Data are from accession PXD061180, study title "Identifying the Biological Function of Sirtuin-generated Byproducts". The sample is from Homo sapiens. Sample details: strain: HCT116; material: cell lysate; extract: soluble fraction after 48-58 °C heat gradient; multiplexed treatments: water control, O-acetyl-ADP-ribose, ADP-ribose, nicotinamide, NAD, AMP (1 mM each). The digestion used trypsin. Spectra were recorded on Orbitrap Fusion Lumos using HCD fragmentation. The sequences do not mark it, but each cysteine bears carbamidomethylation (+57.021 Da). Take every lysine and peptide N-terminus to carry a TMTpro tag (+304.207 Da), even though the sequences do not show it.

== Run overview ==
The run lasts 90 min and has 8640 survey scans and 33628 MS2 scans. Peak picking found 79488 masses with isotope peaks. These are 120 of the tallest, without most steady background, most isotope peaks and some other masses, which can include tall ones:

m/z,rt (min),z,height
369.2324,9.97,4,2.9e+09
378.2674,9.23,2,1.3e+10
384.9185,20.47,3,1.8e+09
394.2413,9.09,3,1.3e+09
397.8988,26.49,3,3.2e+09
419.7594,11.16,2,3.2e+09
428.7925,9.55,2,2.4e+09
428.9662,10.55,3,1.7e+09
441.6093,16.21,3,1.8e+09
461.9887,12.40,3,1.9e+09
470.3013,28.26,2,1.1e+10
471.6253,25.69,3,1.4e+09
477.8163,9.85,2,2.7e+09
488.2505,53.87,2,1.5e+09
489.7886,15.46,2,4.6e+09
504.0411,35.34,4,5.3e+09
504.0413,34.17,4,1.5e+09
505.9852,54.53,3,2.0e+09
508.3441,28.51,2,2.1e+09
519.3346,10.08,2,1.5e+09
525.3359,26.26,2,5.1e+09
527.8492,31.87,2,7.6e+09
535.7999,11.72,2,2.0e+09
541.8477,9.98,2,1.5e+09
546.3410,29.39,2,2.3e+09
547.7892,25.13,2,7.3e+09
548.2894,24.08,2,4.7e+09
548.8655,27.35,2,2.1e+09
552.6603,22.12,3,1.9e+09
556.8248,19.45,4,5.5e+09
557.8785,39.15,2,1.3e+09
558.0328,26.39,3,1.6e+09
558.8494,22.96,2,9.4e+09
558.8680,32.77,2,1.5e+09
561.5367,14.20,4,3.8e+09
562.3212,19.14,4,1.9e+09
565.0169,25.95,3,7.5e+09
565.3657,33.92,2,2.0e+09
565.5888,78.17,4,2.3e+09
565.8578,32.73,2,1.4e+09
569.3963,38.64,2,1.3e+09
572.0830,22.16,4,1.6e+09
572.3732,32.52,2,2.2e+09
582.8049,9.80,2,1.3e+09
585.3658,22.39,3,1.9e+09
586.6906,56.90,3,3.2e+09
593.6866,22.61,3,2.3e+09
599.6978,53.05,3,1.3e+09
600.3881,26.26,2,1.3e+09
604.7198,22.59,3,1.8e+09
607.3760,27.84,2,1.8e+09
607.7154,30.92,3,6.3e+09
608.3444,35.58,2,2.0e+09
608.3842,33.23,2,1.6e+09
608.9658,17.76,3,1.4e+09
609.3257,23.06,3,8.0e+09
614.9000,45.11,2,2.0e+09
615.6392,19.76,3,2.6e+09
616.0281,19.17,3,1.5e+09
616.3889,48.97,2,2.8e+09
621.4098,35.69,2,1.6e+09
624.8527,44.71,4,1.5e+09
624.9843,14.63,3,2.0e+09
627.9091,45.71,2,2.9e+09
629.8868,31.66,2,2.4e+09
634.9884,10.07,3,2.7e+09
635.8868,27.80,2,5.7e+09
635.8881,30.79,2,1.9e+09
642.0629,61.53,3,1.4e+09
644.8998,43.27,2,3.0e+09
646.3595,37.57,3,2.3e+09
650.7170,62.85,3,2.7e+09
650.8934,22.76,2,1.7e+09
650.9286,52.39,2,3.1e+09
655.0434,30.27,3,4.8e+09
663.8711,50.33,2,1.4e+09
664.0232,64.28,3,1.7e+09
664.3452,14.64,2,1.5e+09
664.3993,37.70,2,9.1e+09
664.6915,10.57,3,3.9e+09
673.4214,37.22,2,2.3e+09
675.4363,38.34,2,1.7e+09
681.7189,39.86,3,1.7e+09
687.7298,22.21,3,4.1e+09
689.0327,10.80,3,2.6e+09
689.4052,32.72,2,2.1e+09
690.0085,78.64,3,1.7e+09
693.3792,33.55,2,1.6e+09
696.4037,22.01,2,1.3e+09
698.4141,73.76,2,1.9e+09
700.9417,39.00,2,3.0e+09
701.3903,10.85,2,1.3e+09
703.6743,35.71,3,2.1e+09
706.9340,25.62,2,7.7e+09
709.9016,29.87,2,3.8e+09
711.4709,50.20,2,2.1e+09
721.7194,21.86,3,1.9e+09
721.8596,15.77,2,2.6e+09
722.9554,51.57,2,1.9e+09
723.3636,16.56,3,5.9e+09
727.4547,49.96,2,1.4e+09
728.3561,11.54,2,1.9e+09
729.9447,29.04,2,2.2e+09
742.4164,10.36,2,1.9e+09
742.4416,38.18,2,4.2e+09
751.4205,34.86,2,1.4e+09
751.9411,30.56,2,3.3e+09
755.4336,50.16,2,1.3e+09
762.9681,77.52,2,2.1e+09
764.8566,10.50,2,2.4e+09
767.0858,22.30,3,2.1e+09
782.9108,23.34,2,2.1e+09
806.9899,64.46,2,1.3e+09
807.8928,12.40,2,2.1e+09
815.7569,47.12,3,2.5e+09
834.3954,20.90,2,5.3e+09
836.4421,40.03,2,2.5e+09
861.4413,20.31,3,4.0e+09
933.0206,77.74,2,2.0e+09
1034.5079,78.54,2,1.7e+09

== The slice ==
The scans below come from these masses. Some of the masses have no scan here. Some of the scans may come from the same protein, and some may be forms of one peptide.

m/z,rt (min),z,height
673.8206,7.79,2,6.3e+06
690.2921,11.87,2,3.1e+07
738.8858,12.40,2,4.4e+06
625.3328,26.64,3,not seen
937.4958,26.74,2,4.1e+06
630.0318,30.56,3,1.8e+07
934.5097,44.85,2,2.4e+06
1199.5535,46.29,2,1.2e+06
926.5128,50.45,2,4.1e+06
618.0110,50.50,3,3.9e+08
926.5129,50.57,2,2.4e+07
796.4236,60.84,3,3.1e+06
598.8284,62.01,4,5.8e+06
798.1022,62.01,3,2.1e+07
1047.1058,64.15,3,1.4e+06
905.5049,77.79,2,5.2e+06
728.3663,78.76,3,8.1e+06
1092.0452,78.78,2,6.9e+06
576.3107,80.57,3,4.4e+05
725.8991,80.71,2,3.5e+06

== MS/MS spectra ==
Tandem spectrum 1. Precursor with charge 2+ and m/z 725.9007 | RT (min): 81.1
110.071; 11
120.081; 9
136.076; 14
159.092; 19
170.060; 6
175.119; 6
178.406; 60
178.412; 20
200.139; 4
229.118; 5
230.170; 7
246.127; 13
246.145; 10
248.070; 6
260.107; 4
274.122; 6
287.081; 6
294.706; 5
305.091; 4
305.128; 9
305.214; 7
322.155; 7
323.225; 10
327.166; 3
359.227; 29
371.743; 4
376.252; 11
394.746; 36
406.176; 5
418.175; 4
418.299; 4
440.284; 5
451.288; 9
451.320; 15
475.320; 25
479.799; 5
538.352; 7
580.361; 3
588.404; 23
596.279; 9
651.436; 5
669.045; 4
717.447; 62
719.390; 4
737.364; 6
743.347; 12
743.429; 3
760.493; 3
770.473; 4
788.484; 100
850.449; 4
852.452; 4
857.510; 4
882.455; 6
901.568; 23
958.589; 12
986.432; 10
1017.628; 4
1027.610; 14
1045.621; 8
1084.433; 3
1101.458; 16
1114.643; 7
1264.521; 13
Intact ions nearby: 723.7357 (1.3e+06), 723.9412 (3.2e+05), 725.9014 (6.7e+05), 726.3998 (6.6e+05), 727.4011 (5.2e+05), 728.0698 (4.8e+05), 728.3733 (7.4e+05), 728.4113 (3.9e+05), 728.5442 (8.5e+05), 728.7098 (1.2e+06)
ID: AVLEALGSCLN (confidence 99%)
Fragment matches:
788.484  b5
717.447  b4
475.320  b2
901.568  b6
588.404  b3
1027.610  b8-H2O
958.589  b7
376.252  b1
246.145  y2
1045.621  b8
305.214  intact tag
287.081  GSC-H2O internal
229.118  y2-NH3
406.176  y3
770.473  b5-H2O
1017.628  a8
418.175  LGSC internal
305.091  GSC internal
760.493  a5

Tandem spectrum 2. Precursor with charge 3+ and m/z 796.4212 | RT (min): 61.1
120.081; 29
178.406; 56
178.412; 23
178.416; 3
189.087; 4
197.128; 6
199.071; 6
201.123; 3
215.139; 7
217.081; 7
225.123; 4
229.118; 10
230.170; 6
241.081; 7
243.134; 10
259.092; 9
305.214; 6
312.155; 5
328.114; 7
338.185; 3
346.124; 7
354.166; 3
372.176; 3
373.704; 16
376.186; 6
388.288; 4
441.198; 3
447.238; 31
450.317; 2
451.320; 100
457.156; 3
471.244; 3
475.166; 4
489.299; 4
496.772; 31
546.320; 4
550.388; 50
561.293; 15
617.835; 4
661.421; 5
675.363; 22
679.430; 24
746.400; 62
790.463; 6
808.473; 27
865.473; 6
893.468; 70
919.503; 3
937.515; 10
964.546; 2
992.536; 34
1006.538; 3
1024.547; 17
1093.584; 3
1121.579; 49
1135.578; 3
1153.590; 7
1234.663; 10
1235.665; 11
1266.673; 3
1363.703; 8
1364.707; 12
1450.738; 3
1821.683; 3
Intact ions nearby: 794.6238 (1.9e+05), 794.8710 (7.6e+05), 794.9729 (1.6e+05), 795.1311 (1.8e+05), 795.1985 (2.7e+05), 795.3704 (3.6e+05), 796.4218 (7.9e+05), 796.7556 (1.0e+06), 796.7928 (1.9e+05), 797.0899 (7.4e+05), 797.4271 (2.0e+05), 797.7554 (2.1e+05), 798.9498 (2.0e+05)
ID: PSGEAFVELESEEEVK (confidence 99%)
Fragment matches:
451.320  y1
893.468  b6
746.400  b5
550.388  y2
1121.579  b8
992.536  b7
120.081  immonium F
808.473  y4
679.430  y3
675.363  b4
1024.547  y6
1364.707  b10 isotope
1235.665  b9 isotope
243.134  EL internal
229.118  VE internal
1234.663  b9
937.515  y5
259.092  EE internal
1363.703  b10
241.081  EE-H2O internal
217.081  ES internal
1153.590  y7
328.114  ESE-H2O internal
215.139  EL-CO internal
346.124  ESE internal
790.463  y4-H2O
865.473  a6
199.071  ES-H2O internal
305.214  intact tag
376.186  FVE internal
661.421  y3-H2O
189.087  ES-CO internal
225.123  EL-H2O internal
475.166  ESEE internal
546.320  b3
489.299  b2
1266.673  y8
919.503  y5-H2O
1135.578  y7-H2O
201.123  VE-CO internal
1006.538  y6-H2O
1450.738  b11
354.166  ELE-H2O internal
1093.584  a8
372.176  ELE internal
471.244  VELE internal
964.546  a7

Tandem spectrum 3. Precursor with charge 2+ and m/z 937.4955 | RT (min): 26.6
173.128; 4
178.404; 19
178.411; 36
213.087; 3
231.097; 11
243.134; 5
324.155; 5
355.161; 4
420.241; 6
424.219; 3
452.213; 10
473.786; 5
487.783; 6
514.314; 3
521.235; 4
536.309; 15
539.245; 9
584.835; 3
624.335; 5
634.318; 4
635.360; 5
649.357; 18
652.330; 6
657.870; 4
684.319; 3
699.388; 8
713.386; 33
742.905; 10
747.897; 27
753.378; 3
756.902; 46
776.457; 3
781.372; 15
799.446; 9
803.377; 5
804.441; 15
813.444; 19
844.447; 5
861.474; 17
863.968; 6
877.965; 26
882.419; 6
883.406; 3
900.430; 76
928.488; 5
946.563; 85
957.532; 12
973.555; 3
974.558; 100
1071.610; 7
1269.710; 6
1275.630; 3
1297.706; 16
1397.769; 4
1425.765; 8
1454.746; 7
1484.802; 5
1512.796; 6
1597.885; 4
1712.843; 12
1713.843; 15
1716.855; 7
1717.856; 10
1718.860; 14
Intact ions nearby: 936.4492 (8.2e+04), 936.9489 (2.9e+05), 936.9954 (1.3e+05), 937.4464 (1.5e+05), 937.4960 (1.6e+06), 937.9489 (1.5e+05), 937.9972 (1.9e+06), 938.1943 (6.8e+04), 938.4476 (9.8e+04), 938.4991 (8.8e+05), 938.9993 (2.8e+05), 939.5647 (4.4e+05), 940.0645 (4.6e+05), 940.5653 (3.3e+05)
ID: DREVGIPPEQSLET (confidence 99%)
Fragment matches:
974.558  b6
946.563  a6
900.430  y8
756.902  b11²⁺
713.386  b10²⁺
747.897  b11-H2O²⁺
877.965  b13²⁺
813.444  b12²⁺
649.357  b9²⁺
861.474  b5
1297.706  b9
536.309  b7²⁺
957.532  b6-NH3
231.097  y2-H2O
452.213  PPEQ internal
539.245  PPEQS internal
1425.765  b10
1454.746  y13
1071.610  b7
1269.710  a9
652.330  PPEQSL internal
420.241  b1
1512.796  b11
882.419  y8-H2O
844.447  b5-NH3
243.134  LE internal
324.155  PPE internal
928.488  p-H2O²⁺
803.377  y7
1484.802  a11
1397.769  a10
355.161  PEQ internal
883.406  y8-NH3
584.835  b8²⁺
684.319  PEQSLE internal

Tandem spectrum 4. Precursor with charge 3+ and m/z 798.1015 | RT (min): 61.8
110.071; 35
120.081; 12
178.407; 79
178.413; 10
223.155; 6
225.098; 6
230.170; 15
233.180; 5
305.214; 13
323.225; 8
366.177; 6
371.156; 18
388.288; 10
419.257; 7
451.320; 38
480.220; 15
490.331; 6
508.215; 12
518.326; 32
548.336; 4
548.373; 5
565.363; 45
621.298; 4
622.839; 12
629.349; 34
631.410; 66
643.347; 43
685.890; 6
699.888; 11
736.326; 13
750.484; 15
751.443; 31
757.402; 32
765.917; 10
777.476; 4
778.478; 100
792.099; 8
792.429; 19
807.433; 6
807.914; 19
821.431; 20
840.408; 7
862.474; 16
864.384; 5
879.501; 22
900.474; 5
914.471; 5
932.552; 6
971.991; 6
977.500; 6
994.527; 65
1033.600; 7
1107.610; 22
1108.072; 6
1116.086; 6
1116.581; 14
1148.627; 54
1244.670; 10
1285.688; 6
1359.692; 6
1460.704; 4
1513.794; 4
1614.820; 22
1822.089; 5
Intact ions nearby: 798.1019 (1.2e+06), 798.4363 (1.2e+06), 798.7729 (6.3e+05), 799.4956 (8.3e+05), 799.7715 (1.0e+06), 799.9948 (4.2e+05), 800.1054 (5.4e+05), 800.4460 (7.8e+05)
ID: GGVLFPGTDHIDQWNK (confidence 99%)
Fragment matches:
778.478  b5
631.410  b4
994.527  y5
1148.627  b9
565.363  y2
643.347  b10²⁺
451.320  y1
110.071  immonium H
518.326  b3
757.402  b12²⁺
751.443  y3
1614.820  y11
1107.610  y6
879.501  y4
821.431  b13²⁺
792.429  p-NH3³⁺
807.914  y11²⁺
371.156  PGTD internal
862.474  y4-NH3
750.484  a5
305.214  intact tag
120.081  immonium F
622.839  y7²⁺
508.215  PGTDH internal
699.888  b11²⁺
1244.670  y7
792.099  p-H2O³⁺
419.257  b2
1033.600  b8
1359.692  y8
490.331  a3
977.500  y5-NH3
366.177  DHI internal
932.552  b7
1285.688  b10
914.471  b14²⁺
621.298  PGTDHI internal
1513.794  b12
548.336  y2-NH3

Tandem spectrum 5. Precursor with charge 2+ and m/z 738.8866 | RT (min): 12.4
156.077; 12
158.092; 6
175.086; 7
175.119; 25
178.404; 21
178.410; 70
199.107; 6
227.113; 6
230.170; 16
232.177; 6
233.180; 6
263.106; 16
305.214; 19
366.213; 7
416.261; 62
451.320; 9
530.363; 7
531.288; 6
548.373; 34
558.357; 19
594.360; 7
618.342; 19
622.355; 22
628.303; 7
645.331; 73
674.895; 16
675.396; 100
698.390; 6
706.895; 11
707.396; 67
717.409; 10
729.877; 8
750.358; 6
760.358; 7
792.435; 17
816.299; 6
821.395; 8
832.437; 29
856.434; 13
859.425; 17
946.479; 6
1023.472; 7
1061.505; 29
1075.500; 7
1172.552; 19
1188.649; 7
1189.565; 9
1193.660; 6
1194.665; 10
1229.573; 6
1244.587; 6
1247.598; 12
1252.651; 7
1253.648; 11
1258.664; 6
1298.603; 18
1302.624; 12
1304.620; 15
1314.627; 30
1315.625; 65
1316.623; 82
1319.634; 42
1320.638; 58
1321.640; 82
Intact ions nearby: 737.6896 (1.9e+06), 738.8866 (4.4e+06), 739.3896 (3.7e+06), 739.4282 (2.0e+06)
ID: PSEVDNDQLR (confidence 99%)
Fragment matches:
645.331  y5
416.261  y3
832.437  b5
1061.505  b7
175.119  y1
618.342  b3
305.214  intact tag
859.425  y7
717.409  b4
1189.565  b8
729.877  p-H2O²⁺
1075.500  y9
628.303  y5-NH3
760.358  y6
531.288  y4
946.479  b6
158.092  y1-NH3

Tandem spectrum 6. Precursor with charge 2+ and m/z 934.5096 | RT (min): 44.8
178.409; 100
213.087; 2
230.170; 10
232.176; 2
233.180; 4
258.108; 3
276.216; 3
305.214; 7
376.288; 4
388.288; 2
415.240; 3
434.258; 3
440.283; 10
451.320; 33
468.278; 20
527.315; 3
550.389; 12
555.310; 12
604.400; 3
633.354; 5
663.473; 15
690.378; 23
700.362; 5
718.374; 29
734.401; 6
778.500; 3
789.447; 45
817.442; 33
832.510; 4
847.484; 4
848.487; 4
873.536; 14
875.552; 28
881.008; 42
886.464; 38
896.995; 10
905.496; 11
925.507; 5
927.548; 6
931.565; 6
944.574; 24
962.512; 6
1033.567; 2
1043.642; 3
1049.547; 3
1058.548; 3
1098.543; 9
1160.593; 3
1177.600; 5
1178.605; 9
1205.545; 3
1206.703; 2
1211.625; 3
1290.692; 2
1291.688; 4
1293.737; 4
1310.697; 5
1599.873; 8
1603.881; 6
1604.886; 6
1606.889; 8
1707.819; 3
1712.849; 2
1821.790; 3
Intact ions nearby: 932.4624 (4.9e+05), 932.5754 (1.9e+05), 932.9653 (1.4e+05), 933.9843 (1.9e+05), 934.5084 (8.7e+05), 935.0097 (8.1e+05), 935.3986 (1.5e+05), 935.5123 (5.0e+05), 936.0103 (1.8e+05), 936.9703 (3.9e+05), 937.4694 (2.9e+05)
ID: YSYVCP[Oxidation]DLVK (confidence 75%)
Fragment matches:
789.447  a4
817.442  b4
451.320  y1
718.374  b3
690.378  a3
468.278  b1
663.473  y3
873.536  y5-H2O
550.389  y2
555.310  b2
440.283  a1
305.214  intact tag
700.362  b3-H2O
925.507  p-H2O²⁺
527.315  a2
778.500  y4
1205.545  b7
1033.567  y6-H2O

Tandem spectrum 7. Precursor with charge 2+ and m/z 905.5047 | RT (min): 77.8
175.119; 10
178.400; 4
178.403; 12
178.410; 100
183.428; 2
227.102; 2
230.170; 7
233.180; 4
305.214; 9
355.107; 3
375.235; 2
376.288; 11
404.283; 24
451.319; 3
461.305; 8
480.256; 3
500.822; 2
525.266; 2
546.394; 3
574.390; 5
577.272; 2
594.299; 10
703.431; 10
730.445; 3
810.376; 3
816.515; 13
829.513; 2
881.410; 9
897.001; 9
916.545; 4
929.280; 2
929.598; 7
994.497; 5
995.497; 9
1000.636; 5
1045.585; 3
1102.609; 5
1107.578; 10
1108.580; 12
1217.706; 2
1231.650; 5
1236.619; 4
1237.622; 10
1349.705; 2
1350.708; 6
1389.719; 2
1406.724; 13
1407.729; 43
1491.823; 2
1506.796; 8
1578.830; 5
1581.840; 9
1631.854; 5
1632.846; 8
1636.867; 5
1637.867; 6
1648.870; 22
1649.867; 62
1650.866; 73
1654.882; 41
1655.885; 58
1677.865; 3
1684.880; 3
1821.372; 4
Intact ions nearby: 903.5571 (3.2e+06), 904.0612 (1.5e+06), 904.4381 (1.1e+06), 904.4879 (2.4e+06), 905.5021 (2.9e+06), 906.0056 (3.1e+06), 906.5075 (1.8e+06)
ID: VGLELIASENFASR (confidence 99%)
Fragment matches:
404.283  b1
816.515  b5
1406.724  y13
1108.580  y10 isotope
376.288  a1
594.299  y5
175.119  y1
703.431  b4
1107.578  y10
305.214  intact tag
881.410  y8
461.305  b2
929.598  b6
994.497  y9
1000.636  b7
574.390  b3
1236.619  y11
810.376  y7
480.256  y4
546.394  a3
1349.705  y12
577.272  y5-NH3

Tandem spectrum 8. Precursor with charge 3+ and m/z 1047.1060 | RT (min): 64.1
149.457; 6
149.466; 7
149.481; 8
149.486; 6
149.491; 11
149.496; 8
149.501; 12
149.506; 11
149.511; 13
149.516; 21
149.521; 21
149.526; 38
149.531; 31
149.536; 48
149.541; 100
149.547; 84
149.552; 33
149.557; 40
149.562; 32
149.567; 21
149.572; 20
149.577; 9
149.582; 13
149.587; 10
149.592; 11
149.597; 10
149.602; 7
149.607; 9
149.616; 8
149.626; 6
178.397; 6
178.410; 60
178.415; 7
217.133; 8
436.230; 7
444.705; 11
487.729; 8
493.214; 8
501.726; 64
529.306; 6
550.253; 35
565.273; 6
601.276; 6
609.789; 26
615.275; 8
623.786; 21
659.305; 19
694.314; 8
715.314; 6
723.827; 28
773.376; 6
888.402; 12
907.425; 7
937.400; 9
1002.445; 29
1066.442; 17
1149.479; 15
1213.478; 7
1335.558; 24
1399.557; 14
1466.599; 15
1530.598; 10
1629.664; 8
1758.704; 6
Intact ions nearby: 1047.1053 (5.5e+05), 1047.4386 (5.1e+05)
ID: SHEDDNPFAEYMWM[Oxidation]ENEEEFNR (confidence 98%)
Fragment matches:
501.726  b6²⁺
550.253  b7²⁺
1002.445  b6
723.827  b10²⁺
1335.558  y10-CH4SO
623.786  b8²⁺
659.305  b9²⁺
1066.442  y8
1149.479  y9-CH4SO
1466.599  y11-CH4SO
1399.557  y10
888.402  b5
444.705  b5²⁺
1530.598  y11
937.400  y7
1629.664  y12-CH4SO
493.214  b6-NH3²⁺
615.275  b8-NH3²⁺
694.314  y5
1213.478  y9
436.230  y3
529.306  b2
773.376  b4
1758.704  y13-CH4SO
565.273  y4
715.314  b10-NH3²⁺

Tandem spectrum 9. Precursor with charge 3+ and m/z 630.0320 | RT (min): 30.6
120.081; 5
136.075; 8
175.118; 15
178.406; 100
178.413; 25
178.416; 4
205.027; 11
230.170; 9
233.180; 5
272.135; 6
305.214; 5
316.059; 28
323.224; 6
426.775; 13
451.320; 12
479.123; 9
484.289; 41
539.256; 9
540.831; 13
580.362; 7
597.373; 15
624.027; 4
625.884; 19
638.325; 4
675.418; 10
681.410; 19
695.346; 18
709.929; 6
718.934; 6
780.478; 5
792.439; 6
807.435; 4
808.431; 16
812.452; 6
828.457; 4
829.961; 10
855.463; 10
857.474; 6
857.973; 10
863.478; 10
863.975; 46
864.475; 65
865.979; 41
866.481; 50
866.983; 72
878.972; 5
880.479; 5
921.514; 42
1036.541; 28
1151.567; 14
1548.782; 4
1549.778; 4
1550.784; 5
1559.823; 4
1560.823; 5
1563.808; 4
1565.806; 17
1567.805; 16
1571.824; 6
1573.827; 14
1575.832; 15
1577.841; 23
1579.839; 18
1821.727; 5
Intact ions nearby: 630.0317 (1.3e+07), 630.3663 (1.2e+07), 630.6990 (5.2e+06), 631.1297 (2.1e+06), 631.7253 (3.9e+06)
ID: KDDILGVSYNR (confidence 99%)
Fragment matches:
921.514  y8
484.289  b3²⁺
1036.541  y9
625.884  b6²⁺
695.346  y6
808.431  y7
175.118  y1
597.373  b5²⁺
1151.567  y10
426.775  b2²⁺
540.831  b4²⁺
675.418  b7²⁺
539.256  y4
136.075  immonium Y
718.934  b8²⁺
709.929  b8-H2O²⁺
272.135  y2-NH3
305.214  intact tag
638.325  y5
624.027  p-H2O³⁺

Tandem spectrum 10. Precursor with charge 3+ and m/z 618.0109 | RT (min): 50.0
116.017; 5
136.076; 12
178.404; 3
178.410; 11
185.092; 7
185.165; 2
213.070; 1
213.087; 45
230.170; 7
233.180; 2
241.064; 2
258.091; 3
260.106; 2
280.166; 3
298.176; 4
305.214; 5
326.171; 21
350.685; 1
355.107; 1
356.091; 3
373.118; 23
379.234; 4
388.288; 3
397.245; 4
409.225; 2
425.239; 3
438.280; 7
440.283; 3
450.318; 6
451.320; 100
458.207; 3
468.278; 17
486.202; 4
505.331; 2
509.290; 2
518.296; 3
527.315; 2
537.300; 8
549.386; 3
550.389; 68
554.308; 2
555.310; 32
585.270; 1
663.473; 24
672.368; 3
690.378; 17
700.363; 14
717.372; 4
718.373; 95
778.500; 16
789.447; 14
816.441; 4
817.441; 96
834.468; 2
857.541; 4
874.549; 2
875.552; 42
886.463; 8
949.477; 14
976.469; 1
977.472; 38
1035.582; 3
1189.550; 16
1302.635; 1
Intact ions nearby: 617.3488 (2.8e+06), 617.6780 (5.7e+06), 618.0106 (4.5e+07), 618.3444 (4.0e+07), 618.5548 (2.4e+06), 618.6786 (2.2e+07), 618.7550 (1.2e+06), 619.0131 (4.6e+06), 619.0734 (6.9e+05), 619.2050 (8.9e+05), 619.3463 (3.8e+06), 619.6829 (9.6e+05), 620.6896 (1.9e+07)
ID: YSYVCPDLVK (confidence 99%)
Fragment matches:
451.320  y1
817.441  b4
718.373  b3
550.389  y2
213.087  PD internal
875.552  y5
977.472  b5
555.310  b2
663.473  y3
373.118  CPD internal
326.171  PDL internal
468.278  b1
690.378  a3
1189.550  b7
778.500  y4
700.363  b3-H2O
789.447  a4
949.477  a5
136.076  immonium Y
537.300  b2-H2O
185.092  PD-CO internal
438.280  y5²⁺
305.214  intact tag
857.541  y5-H2O
486.202  CPDL internal
440.283  a1
258.091  CP internal
425.239  PDLV internal
518.296  y6²⁺
1035.582  y6
509.290  y6-H2O²⁺
260.106  VC internal
527.315  a2
1302.635  b8

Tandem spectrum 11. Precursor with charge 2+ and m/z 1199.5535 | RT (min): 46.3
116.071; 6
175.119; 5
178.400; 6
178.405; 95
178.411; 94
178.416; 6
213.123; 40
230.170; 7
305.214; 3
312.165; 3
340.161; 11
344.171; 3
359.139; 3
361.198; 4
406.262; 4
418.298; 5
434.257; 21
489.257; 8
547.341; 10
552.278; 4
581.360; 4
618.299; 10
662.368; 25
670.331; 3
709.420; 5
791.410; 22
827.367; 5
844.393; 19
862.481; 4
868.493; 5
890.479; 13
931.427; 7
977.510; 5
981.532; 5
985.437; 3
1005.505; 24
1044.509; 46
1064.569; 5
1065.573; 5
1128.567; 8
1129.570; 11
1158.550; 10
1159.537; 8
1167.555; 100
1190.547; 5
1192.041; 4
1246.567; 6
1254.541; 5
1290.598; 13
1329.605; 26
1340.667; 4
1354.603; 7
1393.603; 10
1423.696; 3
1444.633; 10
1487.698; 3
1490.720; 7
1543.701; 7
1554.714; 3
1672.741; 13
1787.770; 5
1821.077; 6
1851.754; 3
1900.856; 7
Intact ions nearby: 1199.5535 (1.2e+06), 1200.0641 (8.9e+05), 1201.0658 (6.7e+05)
ID: ELDEVDM[Oxidation]SDLSPEEQWR (confidence 99%)
Fragment matches:
1167.555  p-CH4SO²⁺
1044.509  y8
1329.605  y11-CH4SO
662.368  b3
1005.505  b6
791.410  b4
434.257  b1
844.393  y6
1290.598  b9-CH4SO
890.479  b5
1672.741  y14-CH4SO
1444.633  y12-CH4SO
1393.603  y11
618.299  y4
547.341  b2
489.257  y3
1159.537  y9
1490.720  b11-CH4SO
931.427  y7
1354.603  b9
1543.701  y13-CH4SO
1900.856  y16-CH4SO
1246.567  y10
175.119  y1
1190.547  p-H2O²⁺
827.367  y6-NH3
977.510  a6
1787.770  y15-CH4SO
862.481  a5
406.262  a1
361.198  y2
305.214  intact tag
344.171  y2-NH3
1554.714  b11
1851.754  y15

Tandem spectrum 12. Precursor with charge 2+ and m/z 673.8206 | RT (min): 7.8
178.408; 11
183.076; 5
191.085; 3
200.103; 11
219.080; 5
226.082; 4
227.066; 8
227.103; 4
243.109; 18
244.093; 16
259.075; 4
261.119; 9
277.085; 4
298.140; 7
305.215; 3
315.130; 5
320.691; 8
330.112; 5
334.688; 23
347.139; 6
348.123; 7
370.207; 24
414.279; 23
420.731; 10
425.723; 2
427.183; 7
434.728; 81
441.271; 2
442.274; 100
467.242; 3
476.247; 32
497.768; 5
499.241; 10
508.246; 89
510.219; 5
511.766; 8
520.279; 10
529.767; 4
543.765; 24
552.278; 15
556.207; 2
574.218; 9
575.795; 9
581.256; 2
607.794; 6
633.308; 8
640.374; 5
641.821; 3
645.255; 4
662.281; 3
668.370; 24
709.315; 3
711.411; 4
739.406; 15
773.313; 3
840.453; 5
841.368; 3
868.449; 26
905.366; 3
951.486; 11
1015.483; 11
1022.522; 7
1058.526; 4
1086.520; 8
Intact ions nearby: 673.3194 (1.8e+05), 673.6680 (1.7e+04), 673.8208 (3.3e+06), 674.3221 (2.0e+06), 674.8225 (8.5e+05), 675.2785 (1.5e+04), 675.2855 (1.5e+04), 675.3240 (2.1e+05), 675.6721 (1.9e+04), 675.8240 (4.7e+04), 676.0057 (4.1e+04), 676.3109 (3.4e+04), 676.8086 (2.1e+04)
ID: HPEAEM[Oxidation]AQN (confidence 99%)
Fragment matches:
442.274  b1
508.246  b6²⁺
434.728  b5²⁺
868.449  b5
370.207  b4²⁺
543.765  b7²⁺
668.370  b3
414.279  a1
243.109  y2-H2O
244.093  y2-NH3
739.406  b4
1015.483  b6
200.103  AQ internal
951.486  b6-CH4SO
499.241  b6-H2O²⁺
261.119  y2
574.218  PEAEM[Oxidation] internal
1086.520  b7
427.183  PEAE internal
298.140  PEA internal
348.123  AEM[Oxidation] internal
1022.522  b7-CH4SO
347.139  M[Oxidation]AQ internal
607.794  b8²⁺
330.112  AEM[Oxidation]-H2O internal
315.130  y3-NH3
840.453  a5
219.080  M[Oxidation]A internal
640.374  a3
259.075  EM[Oxidation]-H2O internal
227.103  PE internal
645.255  PEAEM[Oxidation]A internal
711.411  a4
277.085  EM[Oxidation] internal
1058.526  a7
305.215  intact tag
191.085  M[Oxidation]A-CO internal
641.821  p-CH4SO²⁺
905.366  y8
841.368  y8-CH4SO
425.723  b5-H2O²⁺

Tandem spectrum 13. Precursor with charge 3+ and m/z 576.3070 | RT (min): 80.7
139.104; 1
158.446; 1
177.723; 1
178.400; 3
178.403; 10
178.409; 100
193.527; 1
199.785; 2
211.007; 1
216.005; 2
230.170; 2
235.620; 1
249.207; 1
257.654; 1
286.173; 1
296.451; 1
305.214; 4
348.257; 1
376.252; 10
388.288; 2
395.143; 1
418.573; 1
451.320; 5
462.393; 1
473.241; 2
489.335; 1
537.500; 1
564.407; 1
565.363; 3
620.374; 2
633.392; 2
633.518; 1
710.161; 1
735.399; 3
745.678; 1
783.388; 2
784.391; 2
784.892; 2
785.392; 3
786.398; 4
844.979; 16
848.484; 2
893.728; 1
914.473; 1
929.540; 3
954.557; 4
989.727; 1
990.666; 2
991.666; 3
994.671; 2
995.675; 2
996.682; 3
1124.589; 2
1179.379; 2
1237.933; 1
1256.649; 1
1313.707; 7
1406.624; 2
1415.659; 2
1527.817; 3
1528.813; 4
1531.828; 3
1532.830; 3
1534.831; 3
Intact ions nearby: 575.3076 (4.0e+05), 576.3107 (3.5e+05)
ID: unknown

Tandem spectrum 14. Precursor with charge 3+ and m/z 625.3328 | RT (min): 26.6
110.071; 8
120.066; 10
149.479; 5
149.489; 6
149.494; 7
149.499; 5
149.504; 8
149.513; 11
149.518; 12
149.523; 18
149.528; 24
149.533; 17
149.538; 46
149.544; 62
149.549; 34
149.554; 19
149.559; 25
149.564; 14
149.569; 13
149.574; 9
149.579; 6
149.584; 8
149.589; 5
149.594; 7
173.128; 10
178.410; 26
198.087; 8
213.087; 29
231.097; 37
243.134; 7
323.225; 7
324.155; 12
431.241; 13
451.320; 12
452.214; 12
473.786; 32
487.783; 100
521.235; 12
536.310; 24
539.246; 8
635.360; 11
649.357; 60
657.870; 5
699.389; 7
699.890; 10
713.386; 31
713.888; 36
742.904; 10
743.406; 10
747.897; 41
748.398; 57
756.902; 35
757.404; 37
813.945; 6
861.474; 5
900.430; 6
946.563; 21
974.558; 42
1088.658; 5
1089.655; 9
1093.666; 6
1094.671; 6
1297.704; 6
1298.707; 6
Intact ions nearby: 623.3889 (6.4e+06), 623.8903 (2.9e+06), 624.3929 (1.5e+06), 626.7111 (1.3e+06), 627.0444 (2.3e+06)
Same neutral mass as scan 3, at another charge and at about the same time. Shared peaks include that scan's b5, b6, b7²⁺, b9, b9²⁺, b10²⁺, b11²⁺ and y8.
ID: DREVGIPPEQSLET (confidence 99%)
Fragment matches:
487.783  b6²⁺
649.357  b9²⁺
748.398  b11-H2O²⁺ isotope
974.558  b6
747.897  b11-H2O²⁺
231.097  y2-H2O
757.404  b11²⁺ isotope
713.888  b10²⁺ isotope
756.902  b11²⁺
713.386  b10²⁺
536.310  b7²⁺
946.563  a6
431.241  b5²⁺
324.155  PPE internal
452.214  PPEQ internal
120.066  y1
539.246  PPEQS internal
900.430  y8
1298.707  b9 isotope
1297.704  b9
861.474  b5

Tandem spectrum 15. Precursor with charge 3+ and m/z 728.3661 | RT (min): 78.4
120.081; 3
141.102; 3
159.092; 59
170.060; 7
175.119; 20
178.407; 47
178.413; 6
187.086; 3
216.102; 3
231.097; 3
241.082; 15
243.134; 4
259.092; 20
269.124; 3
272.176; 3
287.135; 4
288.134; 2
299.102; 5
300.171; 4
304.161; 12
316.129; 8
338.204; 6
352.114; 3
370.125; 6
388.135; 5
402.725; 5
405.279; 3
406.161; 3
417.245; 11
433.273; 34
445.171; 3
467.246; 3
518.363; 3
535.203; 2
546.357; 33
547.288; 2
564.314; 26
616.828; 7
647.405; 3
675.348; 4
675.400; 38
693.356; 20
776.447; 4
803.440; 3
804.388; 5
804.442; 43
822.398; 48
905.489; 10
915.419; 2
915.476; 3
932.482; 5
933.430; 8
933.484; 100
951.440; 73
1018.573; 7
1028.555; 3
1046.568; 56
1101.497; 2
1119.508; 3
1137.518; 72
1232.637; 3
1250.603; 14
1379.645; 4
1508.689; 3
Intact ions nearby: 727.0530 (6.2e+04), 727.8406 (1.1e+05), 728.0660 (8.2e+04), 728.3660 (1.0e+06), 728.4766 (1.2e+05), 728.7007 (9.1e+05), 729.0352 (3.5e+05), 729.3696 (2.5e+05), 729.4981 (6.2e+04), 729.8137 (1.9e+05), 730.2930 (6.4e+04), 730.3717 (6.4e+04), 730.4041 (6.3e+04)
ID: QIEEELWEEEFIER (confidence 99%)
Fragment matches:
933.484  b5
951.440  y7
1137.518  y8
159.092  immonium W
1046.568  b6
822.398  y6
804.442  b4
675.400  b3
433.273  b1
546.357  b2
564.314  y4
693.356  y5
259.092  EE internal
175.119  y1
241.082  EE-H2O internal
1250.603  y9
304.161  y2
417.245  y3
905.489  a5
933.430  y7-H2O
316.129  WE internal
1018.573  a6
370.125  EEE-H2O internal
804.388  y6-H2O
388.135  EEE internal
776.447  a4
243.134  IE internal
1379.645  y10
287.135  y2-NH3
300.171  LW internal
675.348  y5-H2O
120.081  immonium F
1028.555  b6-H2O
647.405  a3
405.279  a1
518.363  a2
231.097  EE-CO internal
445.171  WEE internal
1119.508  y8-H2O
1232.637  b7
1508.689  y11
272.176  LW-CO internal
915.476  b5-H2O
406.161  EEF internal
535.203  EEEF internal
547.288  y4-NH3
288.134  WE-CO internal

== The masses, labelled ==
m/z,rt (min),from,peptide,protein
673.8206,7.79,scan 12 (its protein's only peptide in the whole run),HPEAEM[Oxidation]AQN,JUP (rests on one peptide)
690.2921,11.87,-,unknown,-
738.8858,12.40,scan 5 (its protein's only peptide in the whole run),PSEVDNDQLR,SETMAR (rests on one peptide)
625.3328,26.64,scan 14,DREVGIPPEQSLET,ACTR3
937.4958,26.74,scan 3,DREVGIPPEQSLET,ACTR3
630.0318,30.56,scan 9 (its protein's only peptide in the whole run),KDDILGVSYNR,FERMT1 (rests on one peptide)
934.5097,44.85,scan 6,YSYVCP[Oxidation]DLVK (uncertain),"ACTR3, if the peptide is right"
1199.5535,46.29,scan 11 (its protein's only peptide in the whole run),ELDEVDM[Oxidation]SDLSPEEQWR,RNF121 (rests on one peptide)
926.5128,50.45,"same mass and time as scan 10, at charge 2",YSYVCPDLVK,ACTR3
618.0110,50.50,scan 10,YSYVCPDLVK,ACTR3
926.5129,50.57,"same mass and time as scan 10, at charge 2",YSYVCPDLVK,ACTR3
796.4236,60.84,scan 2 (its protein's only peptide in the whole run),PSGEAFVELESEEEVK,HNRNPH2 (rests on one peptide)
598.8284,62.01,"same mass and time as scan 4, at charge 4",GGVLFPGTDHIDQWNK,MAPK8
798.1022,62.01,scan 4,GGVLFPGTDHIDQWNK,MAPK8
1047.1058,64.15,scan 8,SHEDDNPFAEYMWM[Oxidation]ENEEEFNR,PAIP2
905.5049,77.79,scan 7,VGLELIASENFASR,SHMT1
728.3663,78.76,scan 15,QIEEELWEEEFIER,PAIP2
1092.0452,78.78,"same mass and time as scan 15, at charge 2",QIEEELWEEEFIER,PAIP2
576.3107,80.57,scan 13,unknown,-
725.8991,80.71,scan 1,AVLEALGSCLN,SHMT1

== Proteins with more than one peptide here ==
- Scans 1 and 7: 2 peptides of Serine hydroxymethyltransferase, cytosolic (SHMT1, P34896). These scans cover residues 46-70 of its 483 residues.
- Scans 3, 10 and 14: 2 peptides of Actin-related protein 3 (ACTR3, P61158). These scans cover residues 210-223 and 231-240 of its 418 residues. Scan 6 may belong here too.
- Scans 8 and 15: 2 peptides of Polyadenylate-binding protein-interacting protein 2 (PAIP2, Q9BPZ3). These scans cover residues 24-59 of its 127 residues.